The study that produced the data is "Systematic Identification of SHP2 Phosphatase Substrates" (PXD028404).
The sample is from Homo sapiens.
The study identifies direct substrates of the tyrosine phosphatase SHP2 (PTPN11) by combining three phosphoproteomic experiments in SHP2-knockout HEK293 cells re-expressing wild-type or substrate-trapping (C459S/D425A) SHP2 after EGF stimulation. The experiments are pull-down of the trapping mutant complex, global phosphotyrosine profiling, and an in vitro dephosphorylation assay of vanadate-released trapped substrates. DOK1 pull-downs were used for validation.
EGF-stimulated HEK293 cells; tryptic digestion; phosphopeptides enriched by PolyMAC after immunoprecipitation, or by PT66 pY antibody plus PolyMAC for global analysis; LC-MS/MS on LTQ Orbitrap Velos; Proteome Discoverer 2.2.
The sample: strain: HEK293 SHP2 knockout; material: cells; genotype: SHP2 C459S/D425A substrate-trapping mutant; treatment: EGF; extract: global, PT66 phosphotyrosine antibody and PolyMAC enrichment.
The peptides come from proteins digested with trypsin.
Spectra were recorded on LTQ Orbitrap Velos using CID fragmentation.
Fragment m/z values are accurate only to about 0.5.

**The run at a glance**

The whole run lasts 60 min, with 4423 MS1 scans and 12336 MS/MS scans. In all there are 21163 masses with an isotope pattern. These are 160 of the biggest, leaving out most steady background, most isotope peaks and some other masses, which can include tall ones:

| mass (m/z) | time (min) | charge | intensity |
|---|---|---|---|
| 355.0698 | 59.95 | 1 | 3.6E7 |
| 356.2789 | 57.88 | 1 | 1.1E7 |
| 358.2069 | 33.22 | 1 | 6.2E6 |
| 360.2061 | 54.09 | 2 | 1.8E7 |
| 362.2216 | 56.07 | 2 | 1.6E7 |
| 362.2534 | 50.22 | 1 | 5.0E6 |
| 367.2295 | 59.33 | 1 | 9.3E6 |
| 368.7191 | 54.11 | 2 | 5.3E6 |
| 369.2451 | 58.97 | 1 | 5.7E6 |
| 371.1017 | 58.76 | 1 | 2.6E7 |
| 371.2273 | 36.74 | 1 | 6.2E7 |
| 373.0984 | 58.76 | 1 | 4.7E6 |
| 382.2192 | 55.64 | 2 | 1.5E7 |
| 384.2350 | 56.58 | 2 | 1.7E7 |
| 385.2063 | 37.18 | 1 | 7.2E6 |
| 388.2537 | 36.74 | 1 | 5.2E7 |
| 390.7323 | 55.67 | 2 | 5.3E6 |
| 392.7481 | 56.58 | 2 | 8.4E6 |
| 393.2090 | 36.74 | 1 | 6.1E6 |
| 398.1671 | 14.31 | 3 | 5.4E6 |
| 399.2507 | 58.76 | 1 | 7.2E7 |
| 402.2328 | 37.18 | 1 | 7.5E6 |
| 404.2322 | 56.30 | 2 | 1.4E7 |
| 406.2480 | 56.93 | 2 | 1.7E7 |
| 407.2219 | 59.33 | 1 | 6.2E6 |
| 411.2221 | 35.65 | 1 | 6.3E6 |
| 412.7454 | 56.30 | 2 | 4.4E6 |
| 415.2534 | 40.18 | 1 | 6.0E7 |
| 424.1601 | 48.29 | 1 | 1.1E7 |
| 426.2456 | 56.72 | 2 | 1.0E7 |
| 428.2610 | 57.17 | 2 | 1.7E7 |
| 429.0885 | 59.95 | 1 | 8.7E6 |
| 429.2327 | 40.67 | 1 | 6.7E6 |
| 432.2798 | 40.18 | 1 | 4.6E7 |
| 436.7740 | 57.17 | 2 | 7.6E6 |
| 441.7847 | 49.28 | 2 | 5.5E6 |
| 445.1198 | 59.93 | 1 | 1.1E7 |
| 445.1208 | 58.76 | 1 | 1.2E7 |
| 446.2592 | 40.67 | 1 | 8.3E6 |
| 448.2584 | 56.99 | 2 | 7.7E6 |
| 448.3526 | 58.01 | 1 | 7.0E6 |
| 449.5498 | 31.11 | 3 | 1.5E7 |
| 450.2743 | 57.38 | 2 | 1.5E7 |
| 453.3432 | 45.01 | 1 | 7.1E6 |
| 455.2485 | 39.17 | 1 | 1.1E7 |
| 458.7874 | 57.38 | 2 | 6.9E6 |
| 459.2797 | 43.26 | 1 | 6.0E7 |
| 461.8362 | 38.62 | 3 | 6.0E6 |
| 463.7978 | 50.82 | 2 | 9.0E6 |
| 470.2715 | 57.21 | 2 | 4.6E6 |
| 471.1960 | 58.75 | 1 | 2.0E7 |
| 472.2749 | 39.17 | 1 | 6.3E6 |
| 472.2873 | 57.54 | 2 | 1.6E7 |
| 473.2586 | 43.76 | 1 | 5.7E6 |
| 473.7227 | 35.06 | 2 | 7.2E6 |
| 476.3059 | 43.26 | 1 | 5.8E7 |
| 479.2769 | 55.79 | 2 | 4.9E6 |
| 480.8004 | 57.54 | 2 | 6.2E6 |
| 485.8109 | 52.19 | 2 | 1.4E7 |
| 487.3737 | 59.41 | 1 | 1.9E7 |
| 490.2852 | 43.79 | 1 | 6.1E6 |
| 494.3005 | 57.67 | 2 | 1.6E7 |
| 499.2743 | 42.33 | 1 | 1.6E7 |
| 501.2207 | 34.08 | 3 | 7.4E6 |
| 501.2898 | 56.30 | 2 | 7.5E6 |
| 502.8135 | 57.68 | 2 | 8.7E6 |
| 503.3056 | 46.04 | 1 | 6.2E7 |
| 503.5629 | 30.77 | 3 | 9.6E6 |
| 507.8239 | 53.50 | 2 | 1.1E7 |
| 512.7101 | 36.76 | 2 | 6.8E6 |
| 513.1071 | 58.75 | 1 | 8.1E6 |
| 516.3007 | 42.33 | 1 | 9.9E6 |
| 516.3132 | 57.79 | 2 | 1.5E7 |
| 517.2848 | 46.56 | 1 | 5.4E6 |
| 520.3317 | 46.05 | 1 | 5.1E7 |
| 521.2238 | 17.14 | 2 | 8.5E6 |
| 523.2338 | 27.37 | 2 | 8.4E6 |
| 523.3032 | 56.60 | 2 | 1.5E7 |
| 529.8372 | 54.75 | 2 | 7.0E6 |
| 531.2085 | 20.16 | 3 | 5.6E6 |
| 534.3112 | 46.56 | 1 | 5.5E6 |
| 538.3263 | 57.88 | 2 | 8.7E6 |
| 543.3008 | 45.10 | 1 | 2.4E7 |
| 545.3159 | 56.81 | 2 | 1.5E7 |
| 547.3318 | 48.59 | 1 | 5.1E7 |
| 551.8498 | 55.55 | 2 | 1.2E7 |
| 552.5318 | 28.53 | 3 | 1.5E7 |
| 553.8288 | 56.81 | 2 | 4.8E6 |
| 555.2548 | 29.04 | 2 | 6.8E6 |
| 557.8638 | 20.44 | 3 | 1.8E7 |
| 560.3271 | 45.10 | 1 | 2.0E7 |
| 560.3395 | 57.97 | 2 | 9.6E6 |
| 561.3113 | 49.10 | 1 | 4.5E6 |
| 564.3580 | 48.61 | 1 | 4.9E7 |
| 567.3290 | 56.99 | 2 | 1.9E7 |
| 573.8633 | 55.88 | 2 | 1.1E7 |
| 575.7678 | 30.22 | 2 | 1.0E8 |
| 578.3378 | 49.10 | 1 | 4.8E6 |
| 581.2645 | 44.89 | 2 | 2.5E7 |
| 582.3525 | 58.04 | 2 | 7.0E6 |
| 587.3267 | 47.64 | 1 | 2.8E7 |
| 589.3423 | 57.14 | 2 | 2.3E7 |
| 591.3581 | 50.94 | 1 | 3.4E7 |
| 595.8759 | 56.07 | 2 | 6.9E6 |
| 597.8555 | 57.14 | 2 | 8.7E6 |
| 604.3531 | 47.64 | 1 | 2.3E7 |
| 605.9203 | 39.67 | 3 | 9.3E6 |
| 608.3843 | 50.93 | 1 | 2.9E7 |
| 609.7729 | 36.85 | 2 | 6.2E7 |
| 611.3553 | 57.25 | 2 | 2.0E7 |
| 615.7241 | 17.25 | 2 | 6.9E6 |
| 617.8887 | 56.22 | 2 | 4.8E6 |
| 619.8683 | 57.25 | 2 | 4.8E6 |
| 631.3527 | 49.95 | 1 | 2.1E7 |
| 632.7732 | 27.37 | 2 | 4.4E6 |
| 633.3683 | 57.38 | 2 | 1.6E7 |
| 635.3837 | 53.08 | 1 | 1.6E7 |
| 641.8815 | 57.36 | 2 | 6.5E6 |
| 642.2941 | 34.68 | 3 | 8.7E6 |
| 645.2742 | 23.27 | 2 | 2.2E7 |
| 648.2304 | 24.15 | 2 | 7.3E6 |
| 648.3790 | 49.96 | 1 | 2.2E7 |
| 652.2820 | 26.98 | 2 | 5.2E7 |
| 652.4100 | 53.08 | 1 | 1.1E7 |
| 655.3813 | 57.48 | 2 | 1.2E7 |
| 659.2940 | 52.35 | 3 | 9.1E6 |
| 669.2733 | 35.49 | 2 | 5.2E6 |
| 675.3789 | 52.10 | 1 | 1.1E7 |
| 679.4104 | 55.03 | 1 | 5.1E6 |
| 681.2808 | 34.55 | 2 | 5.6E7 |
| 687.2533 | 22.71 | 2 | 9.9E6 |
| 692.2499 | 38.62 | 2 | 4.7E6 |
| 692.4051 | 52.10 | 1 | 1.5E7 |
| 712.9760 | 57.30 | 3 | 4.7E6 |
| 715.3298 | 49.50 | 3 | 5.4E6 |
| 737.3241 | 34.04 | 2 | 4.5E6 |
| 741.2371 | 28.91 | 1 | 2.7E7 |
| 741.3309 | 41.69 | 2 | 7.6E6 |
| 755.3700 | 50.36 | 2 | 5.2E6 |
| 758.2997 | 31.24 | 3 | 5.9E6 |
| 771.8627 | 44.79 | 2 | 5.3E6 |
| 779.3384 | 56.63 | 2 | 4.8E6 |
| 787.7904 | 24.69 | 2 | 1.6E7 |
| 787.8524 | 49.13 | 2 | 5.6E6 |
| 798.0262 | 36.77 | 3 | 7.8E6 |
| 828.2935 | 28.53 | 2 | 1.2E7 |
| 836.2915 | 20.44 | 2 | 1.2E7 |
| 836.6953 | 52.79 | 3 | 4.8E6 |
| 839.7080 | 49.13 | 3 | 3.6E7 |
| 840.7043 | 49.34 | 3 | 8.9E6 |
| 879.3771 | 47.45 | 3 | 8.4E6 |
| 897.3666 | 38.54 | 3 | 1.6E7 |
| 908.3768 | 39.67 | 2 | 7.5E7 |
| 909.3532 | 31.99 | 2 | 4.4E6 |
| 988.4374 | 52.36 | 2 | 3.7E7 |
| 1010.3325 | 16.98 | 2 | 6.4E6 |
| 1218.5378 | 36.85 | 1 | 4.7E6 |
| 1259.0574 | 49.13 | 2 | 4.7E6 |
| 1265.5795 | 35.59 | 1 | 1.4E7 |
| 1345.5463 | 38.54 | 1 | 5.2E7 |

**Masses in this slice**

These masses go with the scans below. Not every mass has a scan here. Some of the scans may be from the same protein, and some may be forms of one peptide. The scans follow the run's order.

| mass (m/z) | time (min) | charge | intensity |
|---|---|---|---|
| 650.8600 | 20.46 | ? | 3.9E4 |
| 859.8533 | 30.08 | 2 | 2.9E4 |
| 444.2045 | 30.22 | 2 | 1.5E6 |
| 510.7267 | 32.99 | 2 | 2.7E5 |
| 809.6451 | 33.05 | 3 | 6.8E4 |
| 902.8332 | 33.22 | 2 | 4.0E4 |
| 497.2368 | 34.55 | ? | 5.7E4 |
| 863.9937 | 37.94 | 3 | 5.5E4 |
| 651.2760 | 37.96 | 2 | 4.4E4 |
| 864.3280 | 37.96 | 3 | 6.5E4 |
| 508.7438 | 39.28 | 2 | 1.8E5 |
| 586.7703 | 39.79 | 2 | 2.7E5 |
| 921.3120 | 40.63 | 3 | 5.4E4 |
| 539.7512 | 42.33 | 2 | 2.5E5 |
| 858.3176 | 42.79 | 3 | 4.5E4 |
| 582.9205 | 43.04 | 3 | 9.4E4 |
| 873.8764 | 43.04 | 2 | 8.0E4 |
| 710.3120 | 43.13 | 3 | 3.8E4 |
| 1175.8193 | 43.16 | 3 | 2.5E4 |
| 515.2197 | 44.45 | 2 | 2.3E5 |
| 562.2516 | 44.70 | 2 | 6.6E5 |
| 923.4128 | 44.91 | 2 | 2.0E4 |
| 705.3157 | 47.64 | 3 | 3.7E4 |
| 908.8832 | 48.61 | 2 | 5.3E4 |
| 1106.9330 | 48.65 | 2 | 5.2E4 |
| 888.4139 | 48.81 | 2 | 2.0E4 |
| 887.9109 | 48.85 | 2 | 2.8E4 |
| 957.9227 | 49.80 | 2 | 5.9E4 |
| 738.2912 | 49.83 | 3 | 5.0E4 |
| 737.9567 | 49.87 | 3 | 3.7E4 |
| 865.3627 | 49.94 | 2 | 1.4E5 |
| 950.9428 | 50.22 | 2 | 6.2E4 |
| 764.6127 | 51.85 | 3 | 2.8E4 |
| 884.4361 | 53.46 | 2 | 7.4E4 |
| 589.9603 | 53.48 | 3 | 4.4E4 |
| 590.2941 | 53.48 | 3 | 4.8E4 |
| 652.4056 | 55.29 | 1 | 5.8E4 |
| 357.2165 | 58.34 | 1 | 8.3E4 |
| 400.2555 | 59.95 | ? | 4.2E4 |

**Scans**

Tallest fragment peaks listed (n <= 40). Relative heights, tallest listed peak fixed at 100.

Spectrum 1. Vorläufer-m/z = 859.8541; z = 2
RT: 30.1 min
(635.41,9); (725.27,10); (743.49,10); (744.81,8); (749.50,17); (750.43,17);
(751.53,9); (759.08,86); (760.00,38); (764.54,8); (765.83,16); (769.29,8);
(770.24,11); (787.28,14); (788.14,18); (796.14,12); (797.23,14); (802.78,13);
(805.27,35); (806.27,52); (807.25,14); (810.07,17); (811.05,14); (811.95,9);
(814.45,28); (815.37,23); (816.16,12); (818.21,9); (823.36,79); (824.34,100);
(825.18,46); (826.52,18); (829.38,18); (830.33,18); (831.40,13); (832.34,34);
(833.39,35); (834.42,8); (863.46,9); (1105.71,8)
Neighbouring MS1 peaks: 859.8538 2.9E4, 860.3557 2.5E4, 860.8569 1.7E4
Peak annotations: 635.41 y6, 749.50 y7, 863.46 y8, 1105.71 y10, 759.08 y13^2, 725.27 b6-H2O
Peptide candidates:
* DSPY[Phospho]AEINNSTSANR (moderate, 75%)
* DS[Phospho]PYAEINNSTSANR (very weak, 25%)

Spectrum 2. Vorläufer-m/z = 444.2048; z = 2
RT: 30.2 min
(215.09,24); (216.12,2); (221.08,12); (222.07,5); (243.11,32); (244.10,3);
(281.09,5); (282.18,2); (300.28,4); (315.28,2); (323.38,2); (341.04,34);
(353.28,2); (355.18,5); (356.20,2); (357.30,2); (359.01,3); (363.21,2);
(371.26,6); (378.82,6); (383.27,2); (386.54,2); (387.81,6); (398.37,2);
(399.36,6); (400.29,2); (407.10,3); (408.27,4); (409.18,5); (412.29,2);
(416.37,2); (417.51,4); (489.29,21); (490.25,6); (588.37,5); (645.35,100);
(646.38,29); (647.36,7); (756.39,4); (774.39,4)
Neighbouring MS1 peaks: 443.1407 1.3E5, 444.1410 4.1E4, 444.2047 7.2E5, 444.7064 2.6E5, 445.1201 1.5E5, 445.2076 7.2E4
Peak annotations: 489.29 y3, 588.37 y4, 645.35 y5, 774.39 y6, 387.81 y6^2, 243.11 b2, 300.28 b3, 399.36 b4, 756.39 y6-H2O, 215.09 a2, 490.25 y3 iso1, 646.38 y5 iso1
Peptide candidates:
* IEGVY[Phospho]AR (very strong, 98%)

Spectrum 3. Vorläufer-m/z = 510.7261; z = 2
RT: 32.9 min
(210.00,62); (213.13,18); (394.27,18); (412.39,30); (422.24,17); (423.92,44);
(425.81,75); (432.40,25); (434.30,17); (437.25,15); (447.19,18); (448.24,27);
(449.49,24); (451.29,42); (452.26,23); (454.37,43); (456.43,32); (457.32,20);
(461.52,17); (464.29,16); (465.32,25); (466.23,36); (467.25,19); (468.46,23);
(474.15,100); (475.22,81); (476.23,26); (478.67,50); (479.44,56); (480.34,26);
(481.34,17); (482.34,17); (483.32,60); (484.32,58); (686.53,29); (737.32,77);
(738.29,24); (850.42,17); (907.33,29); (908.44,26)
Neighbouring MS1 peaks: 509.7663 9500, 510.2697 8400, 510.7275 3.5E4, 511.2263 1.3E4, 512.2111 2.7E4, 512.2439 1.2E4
Peak annotations: 737.32 y5, 850.42 y6, 425.81 y6^2, 907.33 y7, 454.37 y7^2, 738.29 y5 iso1
Peptide candidates:
* LGIY[Phospho]EAM[Oxidation]K (strong, 90%)

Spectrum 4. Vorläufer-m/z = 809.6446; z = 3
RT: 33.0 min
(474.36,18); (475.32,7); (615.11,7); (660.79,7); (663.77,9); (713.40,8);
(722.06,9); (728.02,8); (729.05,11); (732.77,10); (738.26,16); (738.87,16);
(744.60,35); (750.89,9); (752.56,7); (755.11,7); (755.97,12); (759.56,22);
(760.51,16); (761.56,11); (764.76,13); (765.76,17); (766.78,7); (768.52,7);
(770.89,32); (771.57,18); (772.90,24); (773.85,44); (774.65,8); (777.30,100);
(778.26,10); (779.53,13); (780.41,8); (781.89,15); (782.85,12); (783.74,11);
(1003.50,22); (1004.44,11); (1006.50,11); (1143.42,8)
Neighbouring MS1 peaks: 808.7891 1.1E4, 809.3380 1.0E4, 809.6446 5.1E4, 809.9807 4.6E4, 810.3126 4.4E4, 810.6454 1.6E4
Peak annotations: nothing assigned
Peptide candidates: no peptide assigned

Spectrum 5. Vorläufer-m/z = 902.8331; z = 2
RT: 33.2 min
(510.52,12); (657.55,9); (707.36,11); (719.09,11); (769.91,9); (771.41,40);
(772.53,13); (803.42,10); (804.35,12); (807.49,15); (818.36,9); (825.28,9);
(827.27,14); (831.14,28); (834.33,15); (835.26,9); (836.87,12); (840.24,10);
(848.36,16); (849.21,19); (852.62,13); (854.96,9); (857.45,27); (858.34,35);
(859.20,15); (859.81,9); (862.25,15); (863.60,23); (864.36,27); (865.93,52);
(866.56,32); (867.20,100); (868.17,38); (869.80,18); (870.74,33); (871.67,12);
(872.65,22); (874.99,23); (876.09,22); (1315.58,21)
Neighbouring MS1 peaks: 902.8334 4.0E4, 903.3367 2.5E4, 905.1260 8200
Peak annotations: 510.52 y4, 657.55 y5, 771.41 y6, 870.74 y7, 1315.58 y10, 852.62 y7-H2O, 772.53 y6 iso1, 871.67 y7 iso1
Peptide candidates:
* EADSSS[Phospho]DYVNM[Oxidation]DFTK (weak, 45%)
* EADSSSDY[Phospho]VNM[Oxidation]DFTK (very weak, 30%)
* EADS[Phospho]SSDYVNM[Oxidation]DFTK (very weak, 5%)
* EADSS[Phospho]SDYVNM[Oxidation]DFTK (very weak, 5%)

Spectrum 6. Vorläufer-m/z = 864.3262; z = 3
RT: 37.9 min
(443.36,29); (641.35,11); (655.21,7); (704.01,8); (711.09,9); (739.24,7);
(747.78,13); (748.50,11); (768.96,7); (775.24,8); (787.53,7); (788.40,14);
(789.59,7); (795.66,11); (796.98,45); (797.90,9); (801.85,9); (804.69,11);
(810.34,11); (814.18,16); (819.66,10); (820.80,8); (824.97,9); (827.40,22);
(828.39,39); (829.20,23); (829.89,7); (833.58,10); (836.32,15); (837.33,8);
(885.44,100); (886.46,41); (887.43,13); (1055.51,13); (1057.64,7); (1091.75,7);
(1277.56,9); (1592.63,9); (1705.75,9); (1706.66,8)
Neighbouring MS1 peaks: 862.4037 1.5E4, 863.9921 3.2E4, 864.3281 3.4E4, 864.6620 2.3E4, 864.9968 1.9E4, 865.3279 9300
Peak annotations: 641.35 y5, 788.40 y6, 885.44 y7, 443.36 y7^2, 1055.51 y9, 1277.56 b11, 704.01 b12^2, 1592.63 b14, 796.98 b14^2, 1705.75 b15, 655.21 b12-H3PO4^2, 747.78 b14-H3PO4^2, 804.69 b15-H3PO4^2, 1091.75 b19-H2O^2, 775.24 a7, 789.59 y6 iso1, 886.46 y7 iso1, 1706.66 b15 iso1
Peptide candidates:
* QASAS[Phospho]YDSEEEEEGLPM[Oxidation]SYDEK as its M+1 isotope (very weak, 30%)
* QAS[Phospho]ASYDSEEEEEGLPM[Oxidation]SYDEK as its M+1 isotope (very weak, 25%)
* QASASYDS[Phospho]EEEEEGLPM[Oxidation]SYDEK as its M+1 isotope (very weak, 15%)
* QASASY[Phospho]DSEEEEEGLPM[Oxidation]SYDEK as its M+1 isotope (very weak, 15%)

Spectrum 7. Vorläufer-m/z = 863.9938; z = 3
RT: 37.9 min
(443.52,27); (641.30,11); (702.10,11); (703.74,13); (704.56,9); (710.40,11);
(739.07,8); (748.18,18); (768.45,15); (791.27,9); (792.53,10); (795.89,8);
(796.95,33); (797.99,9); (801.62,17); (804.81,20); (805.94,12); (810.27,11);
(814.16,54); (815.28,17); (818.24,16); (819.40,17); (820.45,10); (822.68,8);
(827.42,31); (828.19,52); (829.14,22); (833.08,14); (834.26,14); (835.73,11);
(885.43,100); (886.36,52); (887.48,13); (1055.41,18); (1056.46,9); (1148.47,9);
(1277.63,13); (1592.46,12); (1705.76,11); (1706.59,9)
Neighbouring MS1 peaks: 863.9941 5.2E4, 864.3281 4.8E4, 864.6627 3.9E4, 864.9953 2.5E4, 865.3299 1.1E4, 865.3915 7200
Peak annotations: 641.30 y5, 885.43 y7, 443.52 y7^2, 1055.41 y9, 1148.47 b10, 1277.63 b11, 703.74 b12^2, 768.45 b13^2, 1592.46 b14, 796.95 b14^2, 1705.76 b15, 886.36 y7 iso1, 1056.46 y9 iso1, 1706.59 b15 iso1
Peptide candidates:
* QASASY[Phospho]DSEEEEEGLPM[Oxidation]SYDEK (weak, 50%)
* QASAS[Phospho]YDSEEEEEGLPM[Oxidation]SYDEK (very weak, 15%)
* QAS[Phospho]ASYDSEEEEEGLPM[Oxidation]SYDEK (very weak, 15%)
* QASASYDS[Phospho]EEEEEGLPM[Oxidation]SYDEK (very weak, 10%)

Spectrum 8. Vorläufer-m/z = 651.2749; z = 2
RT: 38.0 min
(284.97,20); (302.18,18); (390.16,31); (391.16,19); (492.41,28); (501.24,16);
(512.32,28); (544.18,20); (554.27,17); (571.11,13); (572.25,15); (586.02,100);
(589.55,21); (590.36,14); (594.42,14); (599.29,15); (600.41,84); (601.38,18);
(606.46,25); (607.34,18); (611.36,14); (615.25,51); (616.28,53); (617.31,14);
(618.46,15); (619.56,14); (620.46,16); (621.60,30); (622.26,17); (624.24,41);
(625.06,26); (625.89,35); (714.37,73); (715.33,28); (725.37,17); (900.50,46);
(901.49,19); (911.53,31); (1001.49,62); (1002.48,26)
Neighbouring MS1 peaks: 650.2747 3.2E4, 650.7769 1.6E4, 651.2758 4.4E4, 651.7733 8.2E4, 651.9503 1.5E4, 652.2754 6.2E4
Peak annotations: 512.32 y4, 611.36 y5, 725.37 y6, 911.53 y8, 594.42 y5-NH3
Peptide candidates:
* FY[Phospho]SVNVDYSK (strong, 85%)

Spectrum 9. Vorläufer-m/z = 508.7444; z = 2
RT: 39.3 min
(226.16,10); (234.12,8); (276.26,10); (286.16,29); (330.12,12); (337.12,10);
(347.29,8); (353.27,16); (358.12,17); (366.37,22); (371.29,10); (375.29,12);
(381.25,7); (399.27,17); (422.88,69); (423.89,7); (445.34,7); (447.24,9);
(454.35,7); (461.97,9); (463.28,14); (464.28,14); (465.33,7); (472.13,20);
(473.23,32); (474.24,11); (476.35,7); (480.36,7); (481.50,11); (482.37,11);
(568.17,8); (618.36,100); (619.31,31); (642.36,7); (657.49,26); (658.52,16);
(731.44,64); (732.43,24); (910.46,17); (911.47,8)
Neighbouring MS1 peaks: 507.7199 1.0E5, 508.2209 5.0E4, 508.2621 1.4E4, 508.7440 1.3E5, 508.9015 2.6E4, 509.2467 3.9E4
Peak annotations: 276.26 y2, 375.29 y3, 618.36 y4, 731.44 y5, 366.37 y5^2, 422.88 y6^2, 480.36 y7^2, 286.16 b3, 399.27 b4, 642.36 b5, 381.25 b4-H2O, 371.29 a4, 619.31 y4 iso1, 732.43 y5 iso1
Peptide candidates:
* GDIIY[Phospho]VTR (very strong, 99%)

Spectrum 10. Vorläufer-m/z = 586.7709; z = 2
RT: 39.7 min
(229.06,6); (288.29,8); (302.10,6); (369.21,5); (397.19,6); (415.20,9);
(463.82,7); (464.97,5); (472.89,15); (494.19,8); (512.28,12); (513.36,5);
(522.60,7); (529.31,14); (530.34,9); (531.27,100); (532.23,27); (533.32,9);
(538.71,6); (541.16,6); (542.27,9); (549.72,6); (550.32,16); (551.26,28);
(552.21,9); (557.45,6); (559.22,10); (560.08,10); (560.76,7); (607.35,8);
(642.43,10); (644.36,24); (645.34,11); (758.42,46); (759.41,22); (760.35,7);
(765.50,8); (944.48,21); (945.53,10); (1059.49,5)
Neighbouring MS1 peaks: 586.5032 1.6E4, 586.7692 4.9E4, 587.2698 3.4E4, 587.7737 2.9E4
Peak annotations: 288.29 y2, 531.27 y3, 644.36 y4, 758.42 y5, 944.48 y7, 472.89 y7^2, 1059.49 y8, 229.06 b2, 415.20 b4, 529.31 b5, 642.43 b6, 463.82 y7-H2O^2, 397.19 b4-H2O, 512.28 b5-NH3, 532.23 y3 iso1, 645.34 y4 iso1, 759.41 y5 iso1, 945.53 y7 iso1
Peptide candidates:
* LDGENIY[Phospho]IR (very strong, 99%)

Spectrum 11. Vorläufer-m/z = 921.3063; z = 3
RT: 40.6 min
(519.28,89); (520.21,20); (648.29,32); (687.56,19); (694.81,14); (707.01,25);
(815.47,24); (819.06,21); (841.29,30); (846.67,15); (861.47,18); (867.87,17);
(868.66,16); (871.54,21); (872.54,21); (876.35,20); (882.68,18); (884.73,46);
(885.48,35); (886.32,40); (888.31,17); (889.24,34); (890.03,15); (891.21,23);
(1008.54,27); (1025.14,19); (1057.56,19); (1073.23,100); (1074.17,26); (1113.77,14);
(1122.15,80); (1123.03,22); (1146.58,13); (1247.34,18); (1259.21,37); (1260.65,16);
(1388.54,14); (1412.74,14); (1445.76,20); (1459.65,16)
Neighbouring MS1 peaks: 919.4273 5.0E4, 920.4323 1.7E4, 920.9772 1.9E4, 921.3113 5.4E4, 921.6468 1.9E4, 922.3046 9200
Peak annotations: 687.56 y12^2, 1388.54 b11, 694.81 b11^2, 1459.65 b12, 871.54 b14^2, 1057.56 b18^2, 1122.15 b19^2, 1073.23 b19-H3PO4^2, 1008.54 b18-H3PO4^2 or y18-NH3^2, 1259.21 b10 or b22-H3PO4^2
Peptide candidates:
* DHFY[+79.9663]SDDDAIEADS[+79.9663]EGDAEPC[+58.0055]DK (strong, 85%)
* DHFYS[+79.9663]DDDAIEADS[+79.9663]EGDAEPC[+58.0055]DK (very weak, 5%)

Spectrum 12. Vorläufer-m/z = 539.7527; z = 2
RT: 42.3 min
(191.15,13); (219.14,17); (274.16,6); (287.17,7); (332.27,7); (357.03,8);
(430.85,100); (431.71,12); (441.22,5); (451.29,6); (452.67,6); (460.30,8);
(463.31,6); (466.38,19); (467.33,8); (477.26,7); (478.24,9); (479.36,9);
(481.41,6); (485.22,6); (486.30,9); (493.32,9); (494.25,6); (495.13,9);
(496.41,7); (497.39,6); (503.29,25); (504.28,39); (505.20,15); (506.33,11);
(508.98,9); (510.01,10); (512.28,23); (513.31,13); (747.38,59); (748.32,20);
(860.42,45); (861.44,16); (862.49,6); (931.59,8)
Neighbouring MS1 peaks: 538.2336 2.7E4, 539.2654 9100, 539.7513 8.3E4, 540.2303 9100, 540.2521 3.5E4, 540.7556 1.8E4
Peak annotations: 274.16 y2, 504.28 y4, 747.38 y5, 860.42 y6, 430.85 y6^2, 931.59 y7, 466.38 y7^2, 219.14 b2, 332.27 b3, 486.30 y4-H2O, 191.15 a2, 505.20 y4 iso1, 748.32 y5 iso1, 861.44 y6 iso1
Peptide candidates:
* FAIY[Phospho]ETVR (strong, 90%)
* FAIYET[Phospho]VR (very weak, 10%)

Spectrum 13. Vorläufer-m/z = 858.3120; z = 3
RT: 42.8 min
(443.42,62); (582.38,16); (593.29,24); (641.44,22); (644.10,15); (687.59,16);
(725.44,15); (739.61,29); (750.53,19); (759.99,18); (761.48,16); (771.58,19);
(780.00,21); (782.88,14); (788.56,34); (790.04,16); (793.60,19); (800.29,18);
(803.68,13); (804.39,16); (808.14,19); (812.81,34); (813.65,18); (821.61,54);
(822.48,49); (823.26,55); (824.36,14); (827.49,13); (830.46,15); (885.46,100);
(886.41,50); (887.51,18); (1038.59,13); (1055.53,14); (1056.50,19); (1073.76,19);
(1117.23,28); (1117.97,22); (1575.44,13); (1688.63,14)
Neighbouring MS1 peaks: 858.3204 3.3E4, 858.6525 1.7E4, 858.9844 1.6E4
Peak annotations: 641.44 y5, 885.46 y7, 443.42 y7^2, 1055.53 y9, 1073.76 y17^2, 1117.23 y18^2, 759.99 b13^2, 1575.44 b14, 1688.63 b15, 1038.59 y9-NH3, 788.56 y6 or b14^2, 886.41 y7 iso1
Peptide candidates:
* [Gln->pyro-Glu]-QASASY[Phospho]DSEEEEEGLPM[Oxidation]SYDEK (moderate, 65%)
* [Gln->pyro-Glu]-QASAS[Phospho]YDSEEEEEGLPM[Oxidation]SYDEK (very weak, 10%)
* [Gln->pyro-Glu]-QASASYDS[Phospho]EEEEEGLPM[Oxidation]SYDEK (very weak, 10%)
* [Gln->pyro-Glu]-QAS[Phospho]ASYDSEEEEEGLPM[Oxidation]SYDEK (very weak, 5%)

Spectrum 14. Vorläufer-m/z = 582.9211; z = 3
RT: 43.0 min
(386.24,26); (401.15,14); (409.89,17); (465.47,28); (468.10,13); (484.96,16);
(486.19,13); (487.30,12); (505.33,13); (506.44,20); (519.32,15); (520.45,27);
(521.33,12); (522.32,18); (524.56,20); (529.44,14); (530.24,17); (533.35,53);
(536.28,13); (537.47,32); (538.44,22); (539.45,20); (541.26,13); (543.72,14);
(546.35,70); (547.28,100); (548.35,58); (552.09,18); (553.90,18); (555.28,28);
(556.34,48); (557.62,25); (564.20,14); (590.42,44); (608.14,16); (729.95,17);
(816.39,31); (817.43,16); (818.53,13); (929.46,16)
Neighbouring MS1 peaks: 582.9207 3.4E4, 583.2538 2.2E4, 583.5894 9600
Peak annotations: 386.24 y3, 533.35 y4, 590.42 y5, 409.89 y7^2, 816.39 b6, 929.46 b7, 465.47 b7^2, 522.32 b8^2, 608.14 b10^2, 817.43 b6 iso1
Peptide candidates:
* QETDY[Phospho]VLNNGFNPR (strong, 85%)
* QET[Phospho]DYVLNNGFNPR (very weak, 5%)

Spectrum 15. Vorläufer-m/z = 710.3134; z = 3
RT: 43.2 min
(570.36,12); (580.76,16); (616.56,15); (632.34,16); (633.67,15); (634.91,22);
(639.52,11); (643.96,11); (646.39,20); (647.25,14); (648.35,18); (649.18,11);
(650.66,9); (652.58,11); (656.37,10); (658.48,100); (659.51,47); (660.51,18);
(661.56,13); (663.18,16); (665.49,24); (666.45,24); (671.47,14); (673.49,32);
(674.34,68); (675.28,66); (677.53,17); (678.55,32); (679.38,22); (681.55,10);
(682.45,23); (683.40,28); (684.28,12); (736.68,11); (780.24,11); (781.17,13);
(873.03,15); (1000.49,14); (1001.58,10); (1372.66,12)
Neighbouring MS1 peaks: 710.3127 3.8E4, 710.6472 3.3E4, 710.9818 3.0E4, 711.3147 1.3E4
Peak annotations: 658.48 y6, 780.24 y13^2, 873.03 y15^2, 570.36 b6, 1372.66 b12, 736.68 b13^2, 1000.49 y8 or b10, 659.51 y6 iso1
Peptide candidates:
* SSPLGQNDNSEY[Phospho]VPM[Oxidation]LPGK (strong, 85%)

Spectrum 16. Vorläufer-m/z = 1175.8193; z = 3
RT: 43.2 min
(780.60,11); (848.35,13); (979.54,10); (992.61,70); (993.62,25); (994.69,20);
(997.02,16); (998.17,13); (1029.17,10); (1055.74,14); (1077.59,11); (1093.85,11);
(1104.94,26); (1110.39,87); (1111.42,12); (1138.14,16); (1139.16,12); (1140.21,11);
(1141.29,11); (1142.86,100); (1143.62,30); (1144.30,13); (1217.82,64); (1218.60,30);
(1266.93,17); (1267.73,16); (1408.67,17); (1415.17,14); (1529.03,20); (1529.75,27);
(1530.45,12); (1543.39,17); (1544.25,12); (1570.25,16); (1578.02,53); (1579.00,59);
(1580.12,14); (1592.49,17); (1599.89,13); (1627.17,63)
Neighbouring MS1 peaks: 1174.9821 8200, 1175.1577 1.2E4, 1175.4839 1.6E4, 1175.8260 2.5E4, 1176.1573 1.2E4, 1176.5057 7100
Peak annotations: 1055.74 y16^2, 997.02 y24^3, 1592.49 y26^2, 780.60 b7, 992.61 b9, 1627.17 b27^2, 848.35 y13-H3PO4^2, 1578.02 b27-H3PO4^2, 1266.93 y20^2 or b22-H3PO4^2, 1142.86 p-H3PO4^3, 993.62 b9 iso1
Peptide candidates:
* VQIPVSRPDPEPVSDN[Deamidated]EEDS[Phospho]Y[Phospho]DEEIHDPR as its M+1 isotope (strong, 90%)

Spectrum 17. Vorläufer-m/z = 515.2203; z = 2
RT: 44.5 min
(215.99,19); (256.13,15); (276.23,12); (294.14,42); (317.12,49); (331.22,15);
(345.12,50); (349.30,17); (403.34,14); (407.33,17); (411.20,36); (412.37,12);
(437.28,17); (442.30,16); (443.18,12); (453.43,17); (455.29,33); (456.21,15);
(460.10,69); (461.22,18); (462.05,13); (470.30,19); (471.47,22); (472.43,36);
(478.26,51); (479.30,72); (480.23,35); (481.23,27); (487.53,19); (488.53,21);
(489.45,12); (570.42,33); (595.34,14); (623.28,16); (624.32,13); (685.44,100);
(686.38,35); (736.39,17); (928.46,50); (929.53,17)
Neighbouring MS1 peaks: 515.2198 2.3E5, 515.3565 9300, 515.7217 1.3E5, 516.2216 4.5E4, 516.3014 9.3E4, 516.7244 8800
Peak annotations: 294.14 y2, 407.33 y3, 570.42 y4, 685.44 y5, 928.46 y6, 345.12 b2, 460.10 b3, 623.28 b4, 736.39 b5, 276.23 y2-H2O, 317.12 a2, 461.22 b3 iso1, 686.38 y5 iso1, 929.53 y6 iso1
Peptide candidates:
* TY[Phospho]DYLFK (very strong, 99%)

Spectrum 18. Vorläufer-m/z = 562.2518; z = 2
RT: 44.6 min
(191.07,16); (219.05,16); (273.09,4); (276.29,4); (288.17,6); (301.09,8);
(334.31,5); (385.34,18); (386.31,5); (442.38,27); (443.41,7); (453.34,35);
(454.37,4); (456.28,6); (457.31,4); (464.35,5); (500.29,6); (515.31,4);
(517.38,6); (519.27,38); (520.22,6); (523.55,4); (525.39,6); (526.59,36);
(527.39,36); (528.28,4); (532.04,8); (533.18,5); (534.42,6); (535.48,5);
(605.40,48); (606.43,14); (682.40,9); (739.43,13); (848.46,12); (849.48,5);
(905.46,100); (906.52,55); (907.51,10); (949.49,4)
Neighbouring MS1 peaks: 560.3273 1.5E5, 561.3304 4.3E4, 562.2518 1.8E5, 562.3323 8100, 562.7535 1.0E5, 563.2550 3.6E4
Peak annotations: 288.17 y2, 385.34 y3, 442.38 y4, 605.40 y5, 848.46 y6, 905.46 y7, 453.34 y7^2, 526.59 y8^2, 219.05 b2, 276.29 b3, 519.27 b4, 682.40 b5, 739.43 b6, 949.49 b8, 191.07 a2, 386.31 y3 iso1, 443.41 y4 iso1, 520.22 b4 iso1, 606.43 y5 iso1, 849.48 y6 iso1, 906.52 y7 iso1
Peptide candidates:
* AFGY[Phospho]YGPLR (very strong, 99%)

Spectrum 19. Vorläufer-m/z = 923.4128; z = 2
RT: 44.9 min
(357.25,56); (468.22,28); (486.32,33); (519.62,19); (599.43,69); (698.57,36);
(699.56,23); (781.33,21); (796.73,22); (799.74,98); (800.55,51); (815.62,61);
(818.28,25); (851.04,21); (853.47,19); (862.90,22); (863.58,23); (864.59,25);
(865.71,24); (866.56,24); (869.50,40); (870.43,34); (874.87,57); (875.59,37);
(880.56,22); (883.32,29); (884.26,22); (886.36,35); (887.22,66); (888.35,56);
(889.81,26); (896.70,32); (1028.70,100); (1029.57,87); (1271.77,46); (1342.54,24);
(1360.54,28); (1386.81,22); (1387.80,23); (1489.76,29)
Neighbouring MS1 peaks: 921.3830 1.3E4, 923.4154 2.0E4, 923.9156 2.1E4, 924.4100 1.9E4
Peak annotations: 357.25 y3, 486.32 y4, 599.43 y5, 698.57 y6, 799.74 y7, 1028.70 y10, 1271.77 y11, 1386.81 y12, 815.62 y15^2, 818.28 b7, 1360.54 b13, 1489.76 b14, 468.22 y4-H2O, 853.47 y8-NH3, 1342.54 b13-H2O, 800.55 y7 iso1, 1387.80 y12 iso1
Peptide candidates:
* SEGGEDY[Phospho]TGATVIEPLK (very strong, 99%)

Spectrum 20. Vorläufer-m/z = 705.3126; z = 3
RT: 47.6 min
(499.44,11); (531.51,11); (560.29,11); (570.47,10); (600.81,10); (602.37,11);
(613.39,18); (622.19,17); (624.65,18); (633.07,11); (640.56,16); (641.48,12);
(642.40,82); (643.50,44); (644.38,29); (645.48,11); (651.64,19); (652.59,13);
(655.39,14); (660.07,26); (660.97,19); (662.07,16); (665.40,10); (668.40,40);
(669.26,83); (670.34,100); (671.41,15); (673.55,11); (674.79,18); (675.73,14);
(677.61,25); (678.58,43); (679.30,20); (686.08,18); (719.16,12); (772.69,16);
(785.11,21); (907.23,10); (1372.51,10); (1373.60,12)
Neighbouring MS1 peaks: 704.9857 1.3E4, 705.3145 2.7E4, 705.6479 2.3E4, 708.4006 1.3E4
Peak annotations: 642.40 y6, 600.81 y10^2, 772.69 y13^2, 570.47 b6, 1372.51 b12, 785.11 b14^2, 907.23 b16^2, 643.50 y6 iso1
Peptide candidates:
* SSPLGQNDNSEY[Phospho]VPMLPGK as its M+1 isotope (very weak, 25%)
* SSPLGQNDNS[Phospho]EYVPMLPGK as its M+1 isotope (very weak, 5%)
* SS[Phospho]PLGQNDNSEYVPMLPGK as its M+1 isotope (very weak, 5%)

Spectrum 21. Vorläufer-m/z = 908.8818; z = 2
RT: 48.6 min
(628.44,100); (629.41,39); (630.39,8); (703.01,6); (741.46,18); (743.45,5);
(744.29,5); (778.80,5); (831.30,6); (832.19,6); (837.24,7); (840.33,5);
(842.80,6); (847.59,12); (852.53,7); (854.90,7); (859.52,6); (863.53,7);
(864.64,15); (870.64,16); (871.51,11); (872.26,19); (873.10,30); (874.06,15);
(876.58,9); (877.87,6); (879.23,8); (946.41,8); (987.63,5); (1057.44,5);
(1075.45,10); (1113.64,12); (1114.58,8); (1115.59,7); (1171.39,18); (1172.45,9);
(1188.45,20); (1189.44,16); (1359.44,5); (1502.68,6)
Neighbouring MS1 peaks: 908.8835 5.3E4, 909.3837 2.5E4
Peak annotations: 628.44 y5, 741.46 y6, 870.64 y7, 1113.64 y8, 1502.68 y11, 852.53 y7-H2O, 1171.39 b9-H2O, 629.41 y5 iso1, 871.51 y7 iso1, 1114.58 y8 iso1
Peptide candidates:
* NAEDC[+58.0055]LY[+79.9663]ELPENIR (strong, 90%)

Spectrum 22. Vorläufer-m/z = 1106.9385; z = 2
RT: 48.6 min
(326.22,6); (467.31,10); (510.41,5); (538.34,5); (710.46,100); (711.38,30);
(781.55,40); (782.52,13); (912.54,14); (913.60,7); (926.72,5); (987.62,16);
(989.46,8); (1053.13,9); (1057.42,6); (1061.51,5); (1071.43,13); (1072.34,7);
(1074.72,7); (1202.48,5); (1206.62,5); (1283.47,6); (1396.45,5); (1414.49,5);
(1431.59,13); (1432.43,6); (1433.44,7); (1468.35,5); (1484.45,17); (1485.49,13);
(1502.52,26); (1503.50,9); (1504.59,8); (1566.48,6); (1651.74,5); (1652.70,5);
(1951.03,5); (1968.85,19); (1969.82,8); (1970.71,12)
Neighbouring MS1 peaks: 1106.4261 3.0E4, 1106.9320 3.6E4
Peak annotations: 710.46 y8, 781.55 y9, 912.54 y10, 1206.62 y12, 1651.74 y15, 1431.59 b11, 1502.52 b12, 1968.85 b18, 467.31 y5-H2O, 538.34 y6-H2O, 989.46 b8-NH3, 1283.47 b10-NH3, 1414.49 b11-NH3, 1484.45 b12-H2O, 711.38 y8 iso1, 782.52 y9 iso1, 913.60 y10 iso1, 1432.43 b11 iso1, 1503.50 b12 iso1, 1652.70 y15 iso1, 1969.82 b18 iso1
Peptide candidates:
* DNDSESDY[Phospho]M[Oxidation]FMAPGAGAIPK as its M+1 isotope (strong, 90%)

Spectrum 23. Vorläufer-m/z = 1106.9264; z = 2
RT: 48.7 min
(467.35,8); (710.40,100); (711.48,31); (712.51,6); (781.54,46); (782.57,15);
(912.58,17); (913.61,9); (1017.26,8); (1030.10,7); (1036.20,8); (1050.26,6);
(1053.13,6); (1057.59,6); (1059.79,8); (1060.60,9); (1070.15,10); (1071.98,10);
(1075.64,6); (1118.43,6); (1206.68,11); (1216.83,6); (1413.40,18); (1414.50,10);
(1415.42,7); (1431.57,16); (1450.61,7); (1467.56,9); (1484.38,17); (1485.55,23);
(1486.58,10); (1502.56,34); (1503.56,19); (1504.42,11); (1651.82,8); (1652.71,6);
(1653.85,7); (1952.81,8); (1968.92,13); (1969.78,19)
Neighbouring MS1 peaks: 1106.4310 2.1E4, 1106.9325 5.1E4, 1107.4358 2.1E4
Peak annotations: 710.40 y8, 781.54 y9, 912.58 y10, 1059.79 y11, 1206.68 y12, 1651.82 y15, 1431.57 b11, 1502.56 b12, 1968.92 b18, 467.35 y5-H2O, 1413.40 b11-H2O, 1484.38 b12-H2O, 1485.55 b12-NH3, 711.48 y8 iso1, 782.57 y9 iso1, 913.61 y10 iso1, 1486.58 b12-NH3 iso1, 1503.56 b12 iso1, 1652.71 y15 iso1, 1969.78 b18 iso1
Peptide candidates:
* DNDSESDY[Phospho]M[Oxidation]FMAPGAGAIPK as its M+1 isotope (strong, 90%)

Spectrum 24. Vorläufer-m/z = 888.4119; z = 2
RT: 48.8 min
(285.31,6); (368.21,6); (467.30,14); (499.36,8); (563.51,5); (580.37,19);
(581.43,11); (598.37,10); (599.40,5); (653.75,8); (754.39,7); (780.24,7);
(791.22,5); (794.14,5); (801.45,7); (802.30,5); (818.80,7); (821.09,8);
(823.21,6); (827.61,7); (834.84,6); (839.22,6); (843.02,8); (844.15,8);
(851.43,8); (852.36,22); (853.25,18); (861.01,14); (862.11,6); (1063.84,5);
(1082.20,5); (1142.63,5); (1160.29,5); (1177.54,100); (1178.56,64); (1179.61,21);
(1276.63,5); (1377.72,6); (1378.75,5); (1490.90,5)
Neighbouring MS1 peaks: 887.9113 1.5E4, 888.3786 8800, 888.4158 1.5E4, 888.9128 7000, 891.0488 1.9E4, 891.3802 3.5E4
Peak annotations: 1177.54 y9, 1276.63 y10, 1377.72 y11, 1490.90 y12, 499.36 b5, 598.37 b6, 580.37 b6-H2O, 1178.56 y9 iso1, 1378.75 y11 iso1
Peptide candidates:
* NAVITVPAY[Phospho]FNDSQR as its M+1 isotope (moderate, 80%)
* NAVITVPAYFNDS[Phospho]QR as its M+1 isotope (very weak, 10%)

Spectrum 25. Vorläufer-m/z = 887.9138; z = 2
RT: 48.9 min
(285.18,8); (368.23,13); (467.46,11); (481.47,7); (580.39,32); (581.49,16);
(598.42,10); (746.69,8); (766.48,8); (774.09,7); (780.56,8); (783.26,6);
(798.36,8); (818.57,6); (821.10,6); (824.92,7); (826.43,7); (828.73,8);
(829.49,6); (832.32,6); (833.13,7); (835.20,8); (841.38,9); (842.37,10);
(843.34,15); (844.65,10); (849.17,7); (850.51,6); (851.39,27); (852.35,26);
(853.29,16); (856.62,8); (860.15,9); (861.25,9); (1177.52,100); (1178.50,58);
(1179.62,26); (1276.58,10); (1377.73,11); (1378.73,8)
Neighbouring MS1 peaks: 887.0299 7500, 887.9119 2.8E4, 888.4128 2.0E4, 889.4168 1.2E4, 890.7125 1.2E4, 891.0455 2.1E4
Peak annotations: 1177.52 y9, 1276.58 y10, 1377.73 y11, 598.42 b6, 481.47 b5-H2O, 580.39 b6-H2O, 766.48 b8 or y6, 581.49 b6-H2O iso1, 1178.50 y9 iso1, 1378.73 y11 iso1
Peptide candidates:
* NAVITVPAY[Phospho]FNDSQR (weak, 60%)
* NAVITVPAYFNDS[Phospho]QR (very weak, 25%)

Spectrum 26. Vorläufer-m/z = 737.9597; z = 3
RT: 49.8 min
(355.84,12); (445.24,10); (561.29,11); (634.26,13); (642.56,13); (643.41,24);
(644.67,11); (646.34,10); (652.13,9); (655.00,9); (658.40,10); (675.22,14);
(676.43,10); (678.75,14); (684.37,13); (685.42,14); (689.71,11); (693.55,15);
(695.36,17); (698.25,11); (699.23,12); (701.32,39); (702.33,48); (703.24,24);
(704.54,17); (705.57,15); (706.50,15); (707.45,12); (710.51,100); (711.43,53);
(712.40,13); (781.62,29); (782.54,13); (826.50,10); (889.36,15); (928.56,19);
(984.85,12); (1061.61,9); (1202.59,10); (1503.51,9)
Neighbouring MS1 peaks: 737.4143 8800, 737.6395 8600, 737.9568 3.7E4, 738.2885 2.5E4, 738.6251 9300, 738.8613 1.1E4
Peak annotations: 710.51 y8, 355.84 y8^2, 781.62 y9, 826.50 y15^2, 561.29 b5, 642.56 b10^2, 984.85 b18^2, 693.55 y8-NH3, 928.56 y10 or b17^2, 711.43 y8 iso1, 782.54 y9 iso1
Peptide candidates:
* DNDSESDY[Phospho]MFM[Oxidation]APGAGAIPK (moderate, 65%)
* DNDSES[Phospho]DYMFM[Oxidation]APGAGAIPK (very weak, 15%)
* DNDSES[Phospho]DYM[Oxidation]FMAPGAGAIPK (very weak, 5%)

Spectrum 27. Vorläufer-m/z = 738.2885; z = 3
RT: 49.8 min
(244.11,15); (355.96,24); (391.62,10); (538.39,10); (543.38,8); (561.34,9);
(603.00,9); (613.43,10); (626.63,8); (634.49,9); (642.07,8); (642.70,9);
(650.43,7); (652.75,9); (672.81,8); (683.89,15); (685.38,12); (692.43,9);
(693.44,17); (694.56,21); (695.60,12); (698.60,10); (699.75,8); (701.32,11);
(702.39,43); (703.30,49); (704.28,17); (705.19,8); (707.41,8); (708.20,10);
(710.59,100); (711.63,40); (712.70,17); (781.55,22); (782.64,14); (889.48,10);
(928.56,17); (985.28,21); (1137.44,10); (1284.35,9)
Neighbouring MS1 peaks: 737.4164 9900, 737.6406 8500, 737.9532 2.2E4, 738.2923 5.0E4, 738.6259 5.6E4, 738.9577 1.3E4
Peak annotations: 244.11 y2, 613.43 y7, 710.59 y8, 355.96 y8^2, 781.55 y9, 561.34 b5, 1137.44 b9, 1284.35 b10, 642.70 b10^2, 985.28 b18^2, 692.43 y8-H2O, 693.44 y8-NH3, 543.38 b5-H2O, 707.41 b11-H2O^2, 538.39 y11^2 or y6-H2O, 928.56 y10 or b17^2, 711.63 y8 iso1, 782.64 y9 iso1
Peptide candidates:
* DNDSESDY[Phospho]MFM[Oxidation]APGAGAIPK as its M+1 isotope (weak, 60%)
* DNDSES[Phospho]DYMFM[Oxidation]APGAGAIPK as its M+1 isotope (very weak, 20%)
* DNDS[Phospho]ESDYMFM[Oxidation]APGAGAIPK as its M+1 isotope (very weak, 5%)

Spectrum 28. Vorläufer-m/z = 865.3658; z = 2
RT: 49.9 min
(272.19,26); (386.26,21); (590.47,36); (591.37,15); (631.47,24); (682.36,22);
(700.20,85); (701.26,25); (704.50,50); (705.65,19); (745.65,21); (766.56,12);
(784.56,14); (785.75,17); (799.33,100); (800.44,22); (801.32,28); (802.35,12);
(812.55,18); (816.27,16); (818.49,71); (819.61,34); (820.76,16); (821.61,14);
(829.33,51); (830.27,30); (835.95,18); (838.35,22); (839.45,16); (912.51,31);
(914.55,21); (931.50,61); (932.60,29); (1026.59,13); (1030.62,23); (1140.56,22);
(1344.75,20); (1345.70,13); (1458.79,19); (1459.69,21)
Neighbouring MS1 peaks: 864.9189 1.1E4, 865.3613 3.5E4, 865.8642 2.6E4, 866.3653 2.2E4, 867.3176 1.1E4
Against scan 14, this peptide measures about 17.02 Da lighter. Shared peaks include scan 14's y3 and y5. Shifted by that mass: that scan's b6 to 799.33, b7 to 912.51.
Peak annotations: 272.19 y2, 386.26 y3, 590.47 y5, 704.50 y6, 818.49 y7, 931.50 y8, 1030.62 y9, 745.65 y12^2, 700.20 b5, 799.33 b6, 912.51 b7, 1026.59 b8, 1140.56 b9, 1344.75 b11, 1458.79 b12, 914.55 y8-NH3, 682.36 b5-H2O, 591.37 y5 iso1, 701.26 b5 iso1, 705.65 y6 iso1, 800.44 b6 iso1, 819.61 y7 iso1, 932.60 y8 iso1, 1345.70 b11 iso1, 1459.69 b12 iso1
Peptide candidates:
* [Gln->pyro-Glu]-QETDY[Phospho]VLNNGFNPR (strong, 95%)

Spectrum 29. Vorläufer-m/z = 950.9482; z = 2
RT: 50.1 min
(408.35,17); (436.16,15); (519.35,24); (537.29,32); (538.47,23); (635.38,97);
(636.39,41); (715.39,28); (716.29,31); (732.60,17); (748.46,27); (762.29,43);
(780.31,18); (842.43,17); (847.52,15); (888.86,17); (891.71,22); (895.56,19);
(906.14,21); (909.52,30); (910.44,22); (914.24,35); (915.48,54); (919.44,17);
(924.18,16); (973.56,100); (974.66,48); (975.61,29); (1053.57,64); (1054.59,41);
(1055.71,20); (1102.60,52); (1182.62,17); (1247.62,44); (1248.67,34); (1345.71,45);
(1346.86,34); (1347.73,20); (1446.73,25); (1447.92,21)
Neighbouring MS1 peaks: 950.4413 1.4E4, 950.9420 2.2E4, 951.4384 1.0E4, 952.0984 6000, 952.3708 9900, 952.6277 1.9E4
Peak annotations: 635.38 y5, 748.46 y6, 973.56 y8, 1102.60 y9, 1345.71 y10, 1446.73 y11, 436.16 b4-H2O, 537.29 b5-H2O, 780.31 b6-H2O, 1247.62 b10-H2O, 636.39 y5 iso1, 974.66 y8 iso1, 1248.67 b10-H2O iso1, 1346.86 y10 iso1, 1447.92 y11 iso1
Peptide candidates:
* EPNLTY[Phospho]EPQLPYVEK as its M+1 isotope (strong, 95%)

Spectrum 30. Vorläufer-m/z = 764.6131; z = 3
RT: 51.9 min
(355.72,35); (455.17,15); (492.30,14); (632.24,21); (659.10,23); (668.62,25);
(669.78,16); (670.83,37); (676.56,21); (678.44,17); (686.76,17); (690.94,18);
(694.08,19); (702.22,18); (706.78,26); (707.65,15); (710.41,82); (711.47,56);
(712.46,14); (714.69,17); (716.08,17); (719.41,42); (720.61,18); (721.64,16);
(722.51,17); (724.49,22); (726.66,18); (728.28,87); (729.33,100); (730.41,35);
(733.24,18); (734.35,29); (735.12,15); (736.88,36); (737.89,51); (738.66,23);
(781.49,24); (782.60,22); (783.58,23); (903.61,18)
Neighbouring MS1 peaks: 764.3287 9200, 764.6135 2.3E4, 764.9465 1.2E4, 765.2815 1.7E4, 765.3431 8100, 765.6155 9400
Peak annotations: 710.41 y8, 355.72 y8^2, 781.49 y9, 728.28 b6, 690.94 b10^2
Peptide candidates:
* DNDS[Phospho]ESDY[Phospho]M[Oxidation]FMAPGAGAIPK (very weak, 20%)
* DNDSES[Phospho]DY[Phospho]MFM[Oxidation]APGAGAIPK (very weak, 20%)
* DNDSES[Phospho]DY[Phospho]M[Oxidation]FMAPGAGAIPK (very weak, 15%)

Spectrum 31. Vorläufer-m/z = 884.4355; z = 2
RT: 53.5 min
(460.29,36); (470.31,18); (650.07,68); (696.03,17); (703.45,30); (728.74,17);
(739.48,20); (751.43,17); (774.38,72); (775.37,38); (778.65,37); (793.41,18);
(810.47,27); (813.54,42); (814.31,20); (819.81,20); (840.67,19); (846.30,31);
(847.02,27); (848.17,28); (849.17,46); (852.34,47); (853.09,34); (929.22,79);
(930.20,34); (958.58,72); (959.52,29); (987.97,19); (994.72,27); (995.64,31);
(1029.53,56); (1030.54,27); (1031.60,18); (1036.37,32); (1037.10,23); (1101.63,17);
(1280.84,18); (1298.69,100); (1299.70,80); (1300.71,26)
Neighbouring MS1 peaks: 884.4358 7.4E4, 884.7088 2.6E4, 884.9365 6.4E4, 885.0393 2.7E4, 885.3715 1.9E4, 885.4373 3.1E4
Peak annotations: 460.29 y4, 703.45 y5, 774.38 y6, 958.58 y8, 1029.53 y9, 1298.69 y12, 650.07 y12^2, 470.31 b4, 739.48 b7, 810.47 b8, 994.72 b10, 793.41 b8-NH3, 775.37 y6 iso1, 959.52 y8 iso1, 1030.54 y9 iso1, 1299.70 y12 iso1
Peptide candidates:
* IINEPTAAAIAY[Phospho]GLDR (strong, 90%)

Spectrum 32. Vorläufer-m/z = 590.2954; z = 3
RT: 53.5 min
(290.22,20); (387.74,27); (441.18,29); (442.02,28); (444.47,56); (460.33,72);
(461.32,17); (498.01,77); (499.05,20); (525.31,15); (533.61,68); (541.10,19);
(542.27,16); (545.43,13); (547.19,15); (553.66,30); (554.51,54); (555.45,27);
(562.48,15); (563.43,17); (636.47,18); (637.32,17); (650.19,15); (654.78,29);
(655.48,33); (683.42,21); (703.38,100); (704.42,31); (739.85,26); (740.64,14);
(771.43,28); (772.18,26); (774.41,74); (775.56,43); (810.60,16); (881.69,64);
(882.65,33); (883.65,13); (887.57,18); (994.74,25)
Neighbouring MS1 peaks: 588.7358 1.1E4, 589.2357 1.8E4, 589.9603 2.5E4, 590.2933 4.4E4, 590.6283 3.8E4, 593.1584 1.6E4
Peak annotations: 290.22 y2, 460.33 y4, 703.38 y5, 774.41 y6, 387.74 y6^2, 887.57 y7, 444.47 y7^2, 650.19 y12^2, 771.43 y14^2, 810.60 b8, 881.69 b9, 441.18 b9^2, 994.74 b10, 498.01 b10^2, 533.61 b11^2, 654.78 b12^2, 683.42 b13^2, 739.85 b14^2, 461.32 y4 iso1, 704.42 y5 iso1, 775.56 y6 iso1, 882.65 b9 iso1
Peptide candidates:
* IINEPTAAAIAY[Phospho]GLDR as its M+1 isotope (very strong, 99%)

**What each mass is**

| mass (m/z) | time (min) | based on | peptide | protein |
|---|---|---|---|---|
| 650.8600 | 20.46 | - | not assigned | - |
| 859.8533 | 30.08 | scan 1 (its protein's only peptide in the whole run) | DSPY[Phospho]AEINNSTSANR (site uncertain) | MEGF10 (rests on one peptide) |
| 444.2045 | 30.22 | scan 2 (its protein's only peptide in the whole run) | IEGVY[Phospho]AR | RPL35A (rests on one peptide) |
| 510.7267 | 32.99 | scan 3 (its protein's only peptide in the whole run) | LGIY[Phospho]EAM[Oxidation]K | DSP (rests on one peptide) |
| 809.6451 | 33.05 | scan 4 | not assigned | - |
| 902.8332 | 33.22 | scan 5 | EADSSS[Phospho]DYVNM[Oxidation]DFTK (site uncertain) | IRS4 |
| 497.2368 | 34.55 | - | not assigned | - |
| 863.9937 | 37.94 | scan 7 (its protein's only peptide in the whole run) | QASASY[Phospho]DSEEEEEGLPM[Oxidation]SYDEK (site uncertain) | BRD3 (rests on one peptide) |
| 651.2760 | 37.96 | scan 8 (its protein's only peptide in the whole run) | FY[Phospho]SVNVDYSK | NDUFA4 (rests on one peptide) |
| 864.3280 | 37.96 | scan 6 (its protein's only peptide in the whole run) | QASAS[Phospho]YDSEEEEEGLPM[Oxidation]SYDEK as its M+1 isotope (site uncertain) | BRD3 (rests on one peptide) |
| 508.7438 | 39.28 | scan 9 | GDIIY[Phospho]VTR | ARHGEF6 |
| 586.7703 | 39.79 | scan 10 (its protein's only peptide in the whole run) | LDGENIY[Phospho]IR | EPB41 (rests on one peptide) |
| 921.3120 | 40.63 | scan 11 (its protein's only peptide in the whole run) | DHFY[+79.9663]SDDDAIEADS[+79.9663]EGDAEPC[+58.0055]DK (site uncertain) | RRP15 (rests on one peptide) |
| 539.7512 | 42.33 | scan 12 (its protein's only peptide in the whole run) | FAIY[Phospho]ETVR (site uncertain) | SLC25A10 (rests on one peptide) |
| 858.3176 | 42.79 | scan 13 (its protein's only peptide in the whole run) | [Gln->pyro-Glu]-QASASY[Phospho]DSEEEEEGLPM[Oxidation]SYDEK (site uncertain) | BRD3 (rests on one peptide) |
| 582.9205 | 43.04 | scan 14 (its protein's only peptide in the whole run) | QETDY[Phospho]VLNNGFNPR (site uncertain) | PLCD3 (rests on one peptide) |
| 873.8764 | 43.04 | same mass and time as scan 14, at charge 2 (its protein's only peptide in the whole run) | QETDY[Phospho]VLNNGFNPR (site uncertain) | PLCD3 (rests on one peptide) |
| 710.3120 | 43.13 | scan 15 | SSPLGQNDNSEY[Phospho]VPM[Oxidation]LPGK | IRS4 |
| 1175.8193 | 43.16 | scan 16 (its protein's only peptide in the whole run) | VQIPVSRPDPEPVSDN[Deamidated]EEDS[Phospho]Y[Phospho]DEEIHDPR as its M+1 isotope | TJP1 (rests on one peptide) |
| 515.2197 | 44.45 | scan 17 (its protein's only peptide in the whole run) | TY[Phospho]DYLFK | RAB8A (or a close relative) (rests on one peptide) |
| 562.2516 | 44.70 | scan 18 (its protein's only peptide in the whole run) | AFGY[Phospho]YGPLR | SRSF3 (rests on one peptide) |
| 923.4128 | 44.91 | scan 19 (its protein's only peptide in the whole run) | SEGGEDY[Phospho]TGATVIEPLK | POLD1 (rests on one peptide) |
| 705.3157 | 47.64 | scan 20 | SSPLGQNDNSEY[Phospho]VPMLPGK as its M+1 isotope (only a guess) | IRS4, if the peptide is right |
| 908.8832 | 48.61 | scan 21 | NAEDC[+58.0055]LY[+79.9663]ELPENIR | C9orf78 |
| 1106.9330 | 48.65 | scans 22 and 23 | DNDSESDY[Phospho]M[Oxidation]FMAPGAGAIPK as its M+1 isotope | IRS4 |
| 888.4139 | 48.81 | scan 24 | NAVITVPAY[Phospho]FNDSQR as its M+1 isotope (site uncertain) | HSPA1A (or a close relative) |
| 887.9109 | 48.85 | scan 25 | NAVITVPAY[Phospho]FNDSQR (site uncertain) | HSPA1A (or a close relative) |
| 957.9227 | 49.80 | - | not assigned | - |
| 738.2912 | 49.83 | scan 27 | DNDSESDY[Phospho]MFM[Oxidation]APGAGAIPK as its M+1 isotope (site uncertain) | IRS4 |
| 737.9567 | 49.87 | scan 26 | DNDSESDY[Phospho]MFM[Oxidation]APGAGAIPK (site uncertain) | IRS4 |
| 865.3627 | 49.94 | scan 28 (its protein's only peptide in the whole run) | [Gln->pyro-Glu]-QETDY[Phospho]VLNNGFNPR | PLCD3 (rests on one peptide) |
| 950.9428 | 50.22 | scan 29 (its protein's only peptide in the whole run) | EPNLTY[Phospho]EPQLPYVEK as its M+1 isotope | TJP1 (rests on one peptide) |
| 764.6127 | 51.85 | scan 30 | DNDS[Phospho]ESDY[Phospho]M[Oxidation]FMAPGAGAIPK (only a guess) | IRS4, if the peptide is right |
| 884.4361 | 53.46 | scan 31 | IINEPTAAAIAY[Phospho]GLDR | HSPA1A (or a close relative) |
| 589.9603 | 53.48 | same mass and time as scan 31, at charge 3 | IINEPTAAAIAY[Phospho]GLDR | HSPA1A (or a close relative) |
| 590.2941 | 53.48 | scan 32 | IINEPTAAAIAY[Phospho]GLDR as its M+1 isotope | HSPA1A (or a close relative) |
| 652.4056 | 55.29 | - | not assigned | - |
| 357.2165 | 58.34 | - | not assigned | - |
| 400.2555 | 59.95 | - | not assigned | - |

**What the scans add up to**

- Scans 5, 15, 22, 23, 26 and 27: 3 peptides of Insulin receptor substrate 4 (IRS4, O14654). These scans cover residues 772-791, 817-835 and 914-928 of its 1257 residues. Scans 20 and 30 may belong here too.
- Scans 16 and 29: 2 peptides of Tight junction protein 1 (TJP1, Q07157). These scans cover residues 112-140 and 1034-1048 of its 1748 residues.
- Scans 24, 25, 31 and 32: 2 peptides of Heat shock 70 kDa protein 1A (HSPA1A, P0DMV8). These scans cover residues 141-155 and 172-187 of its 641 residues. Each could also come from a close relative.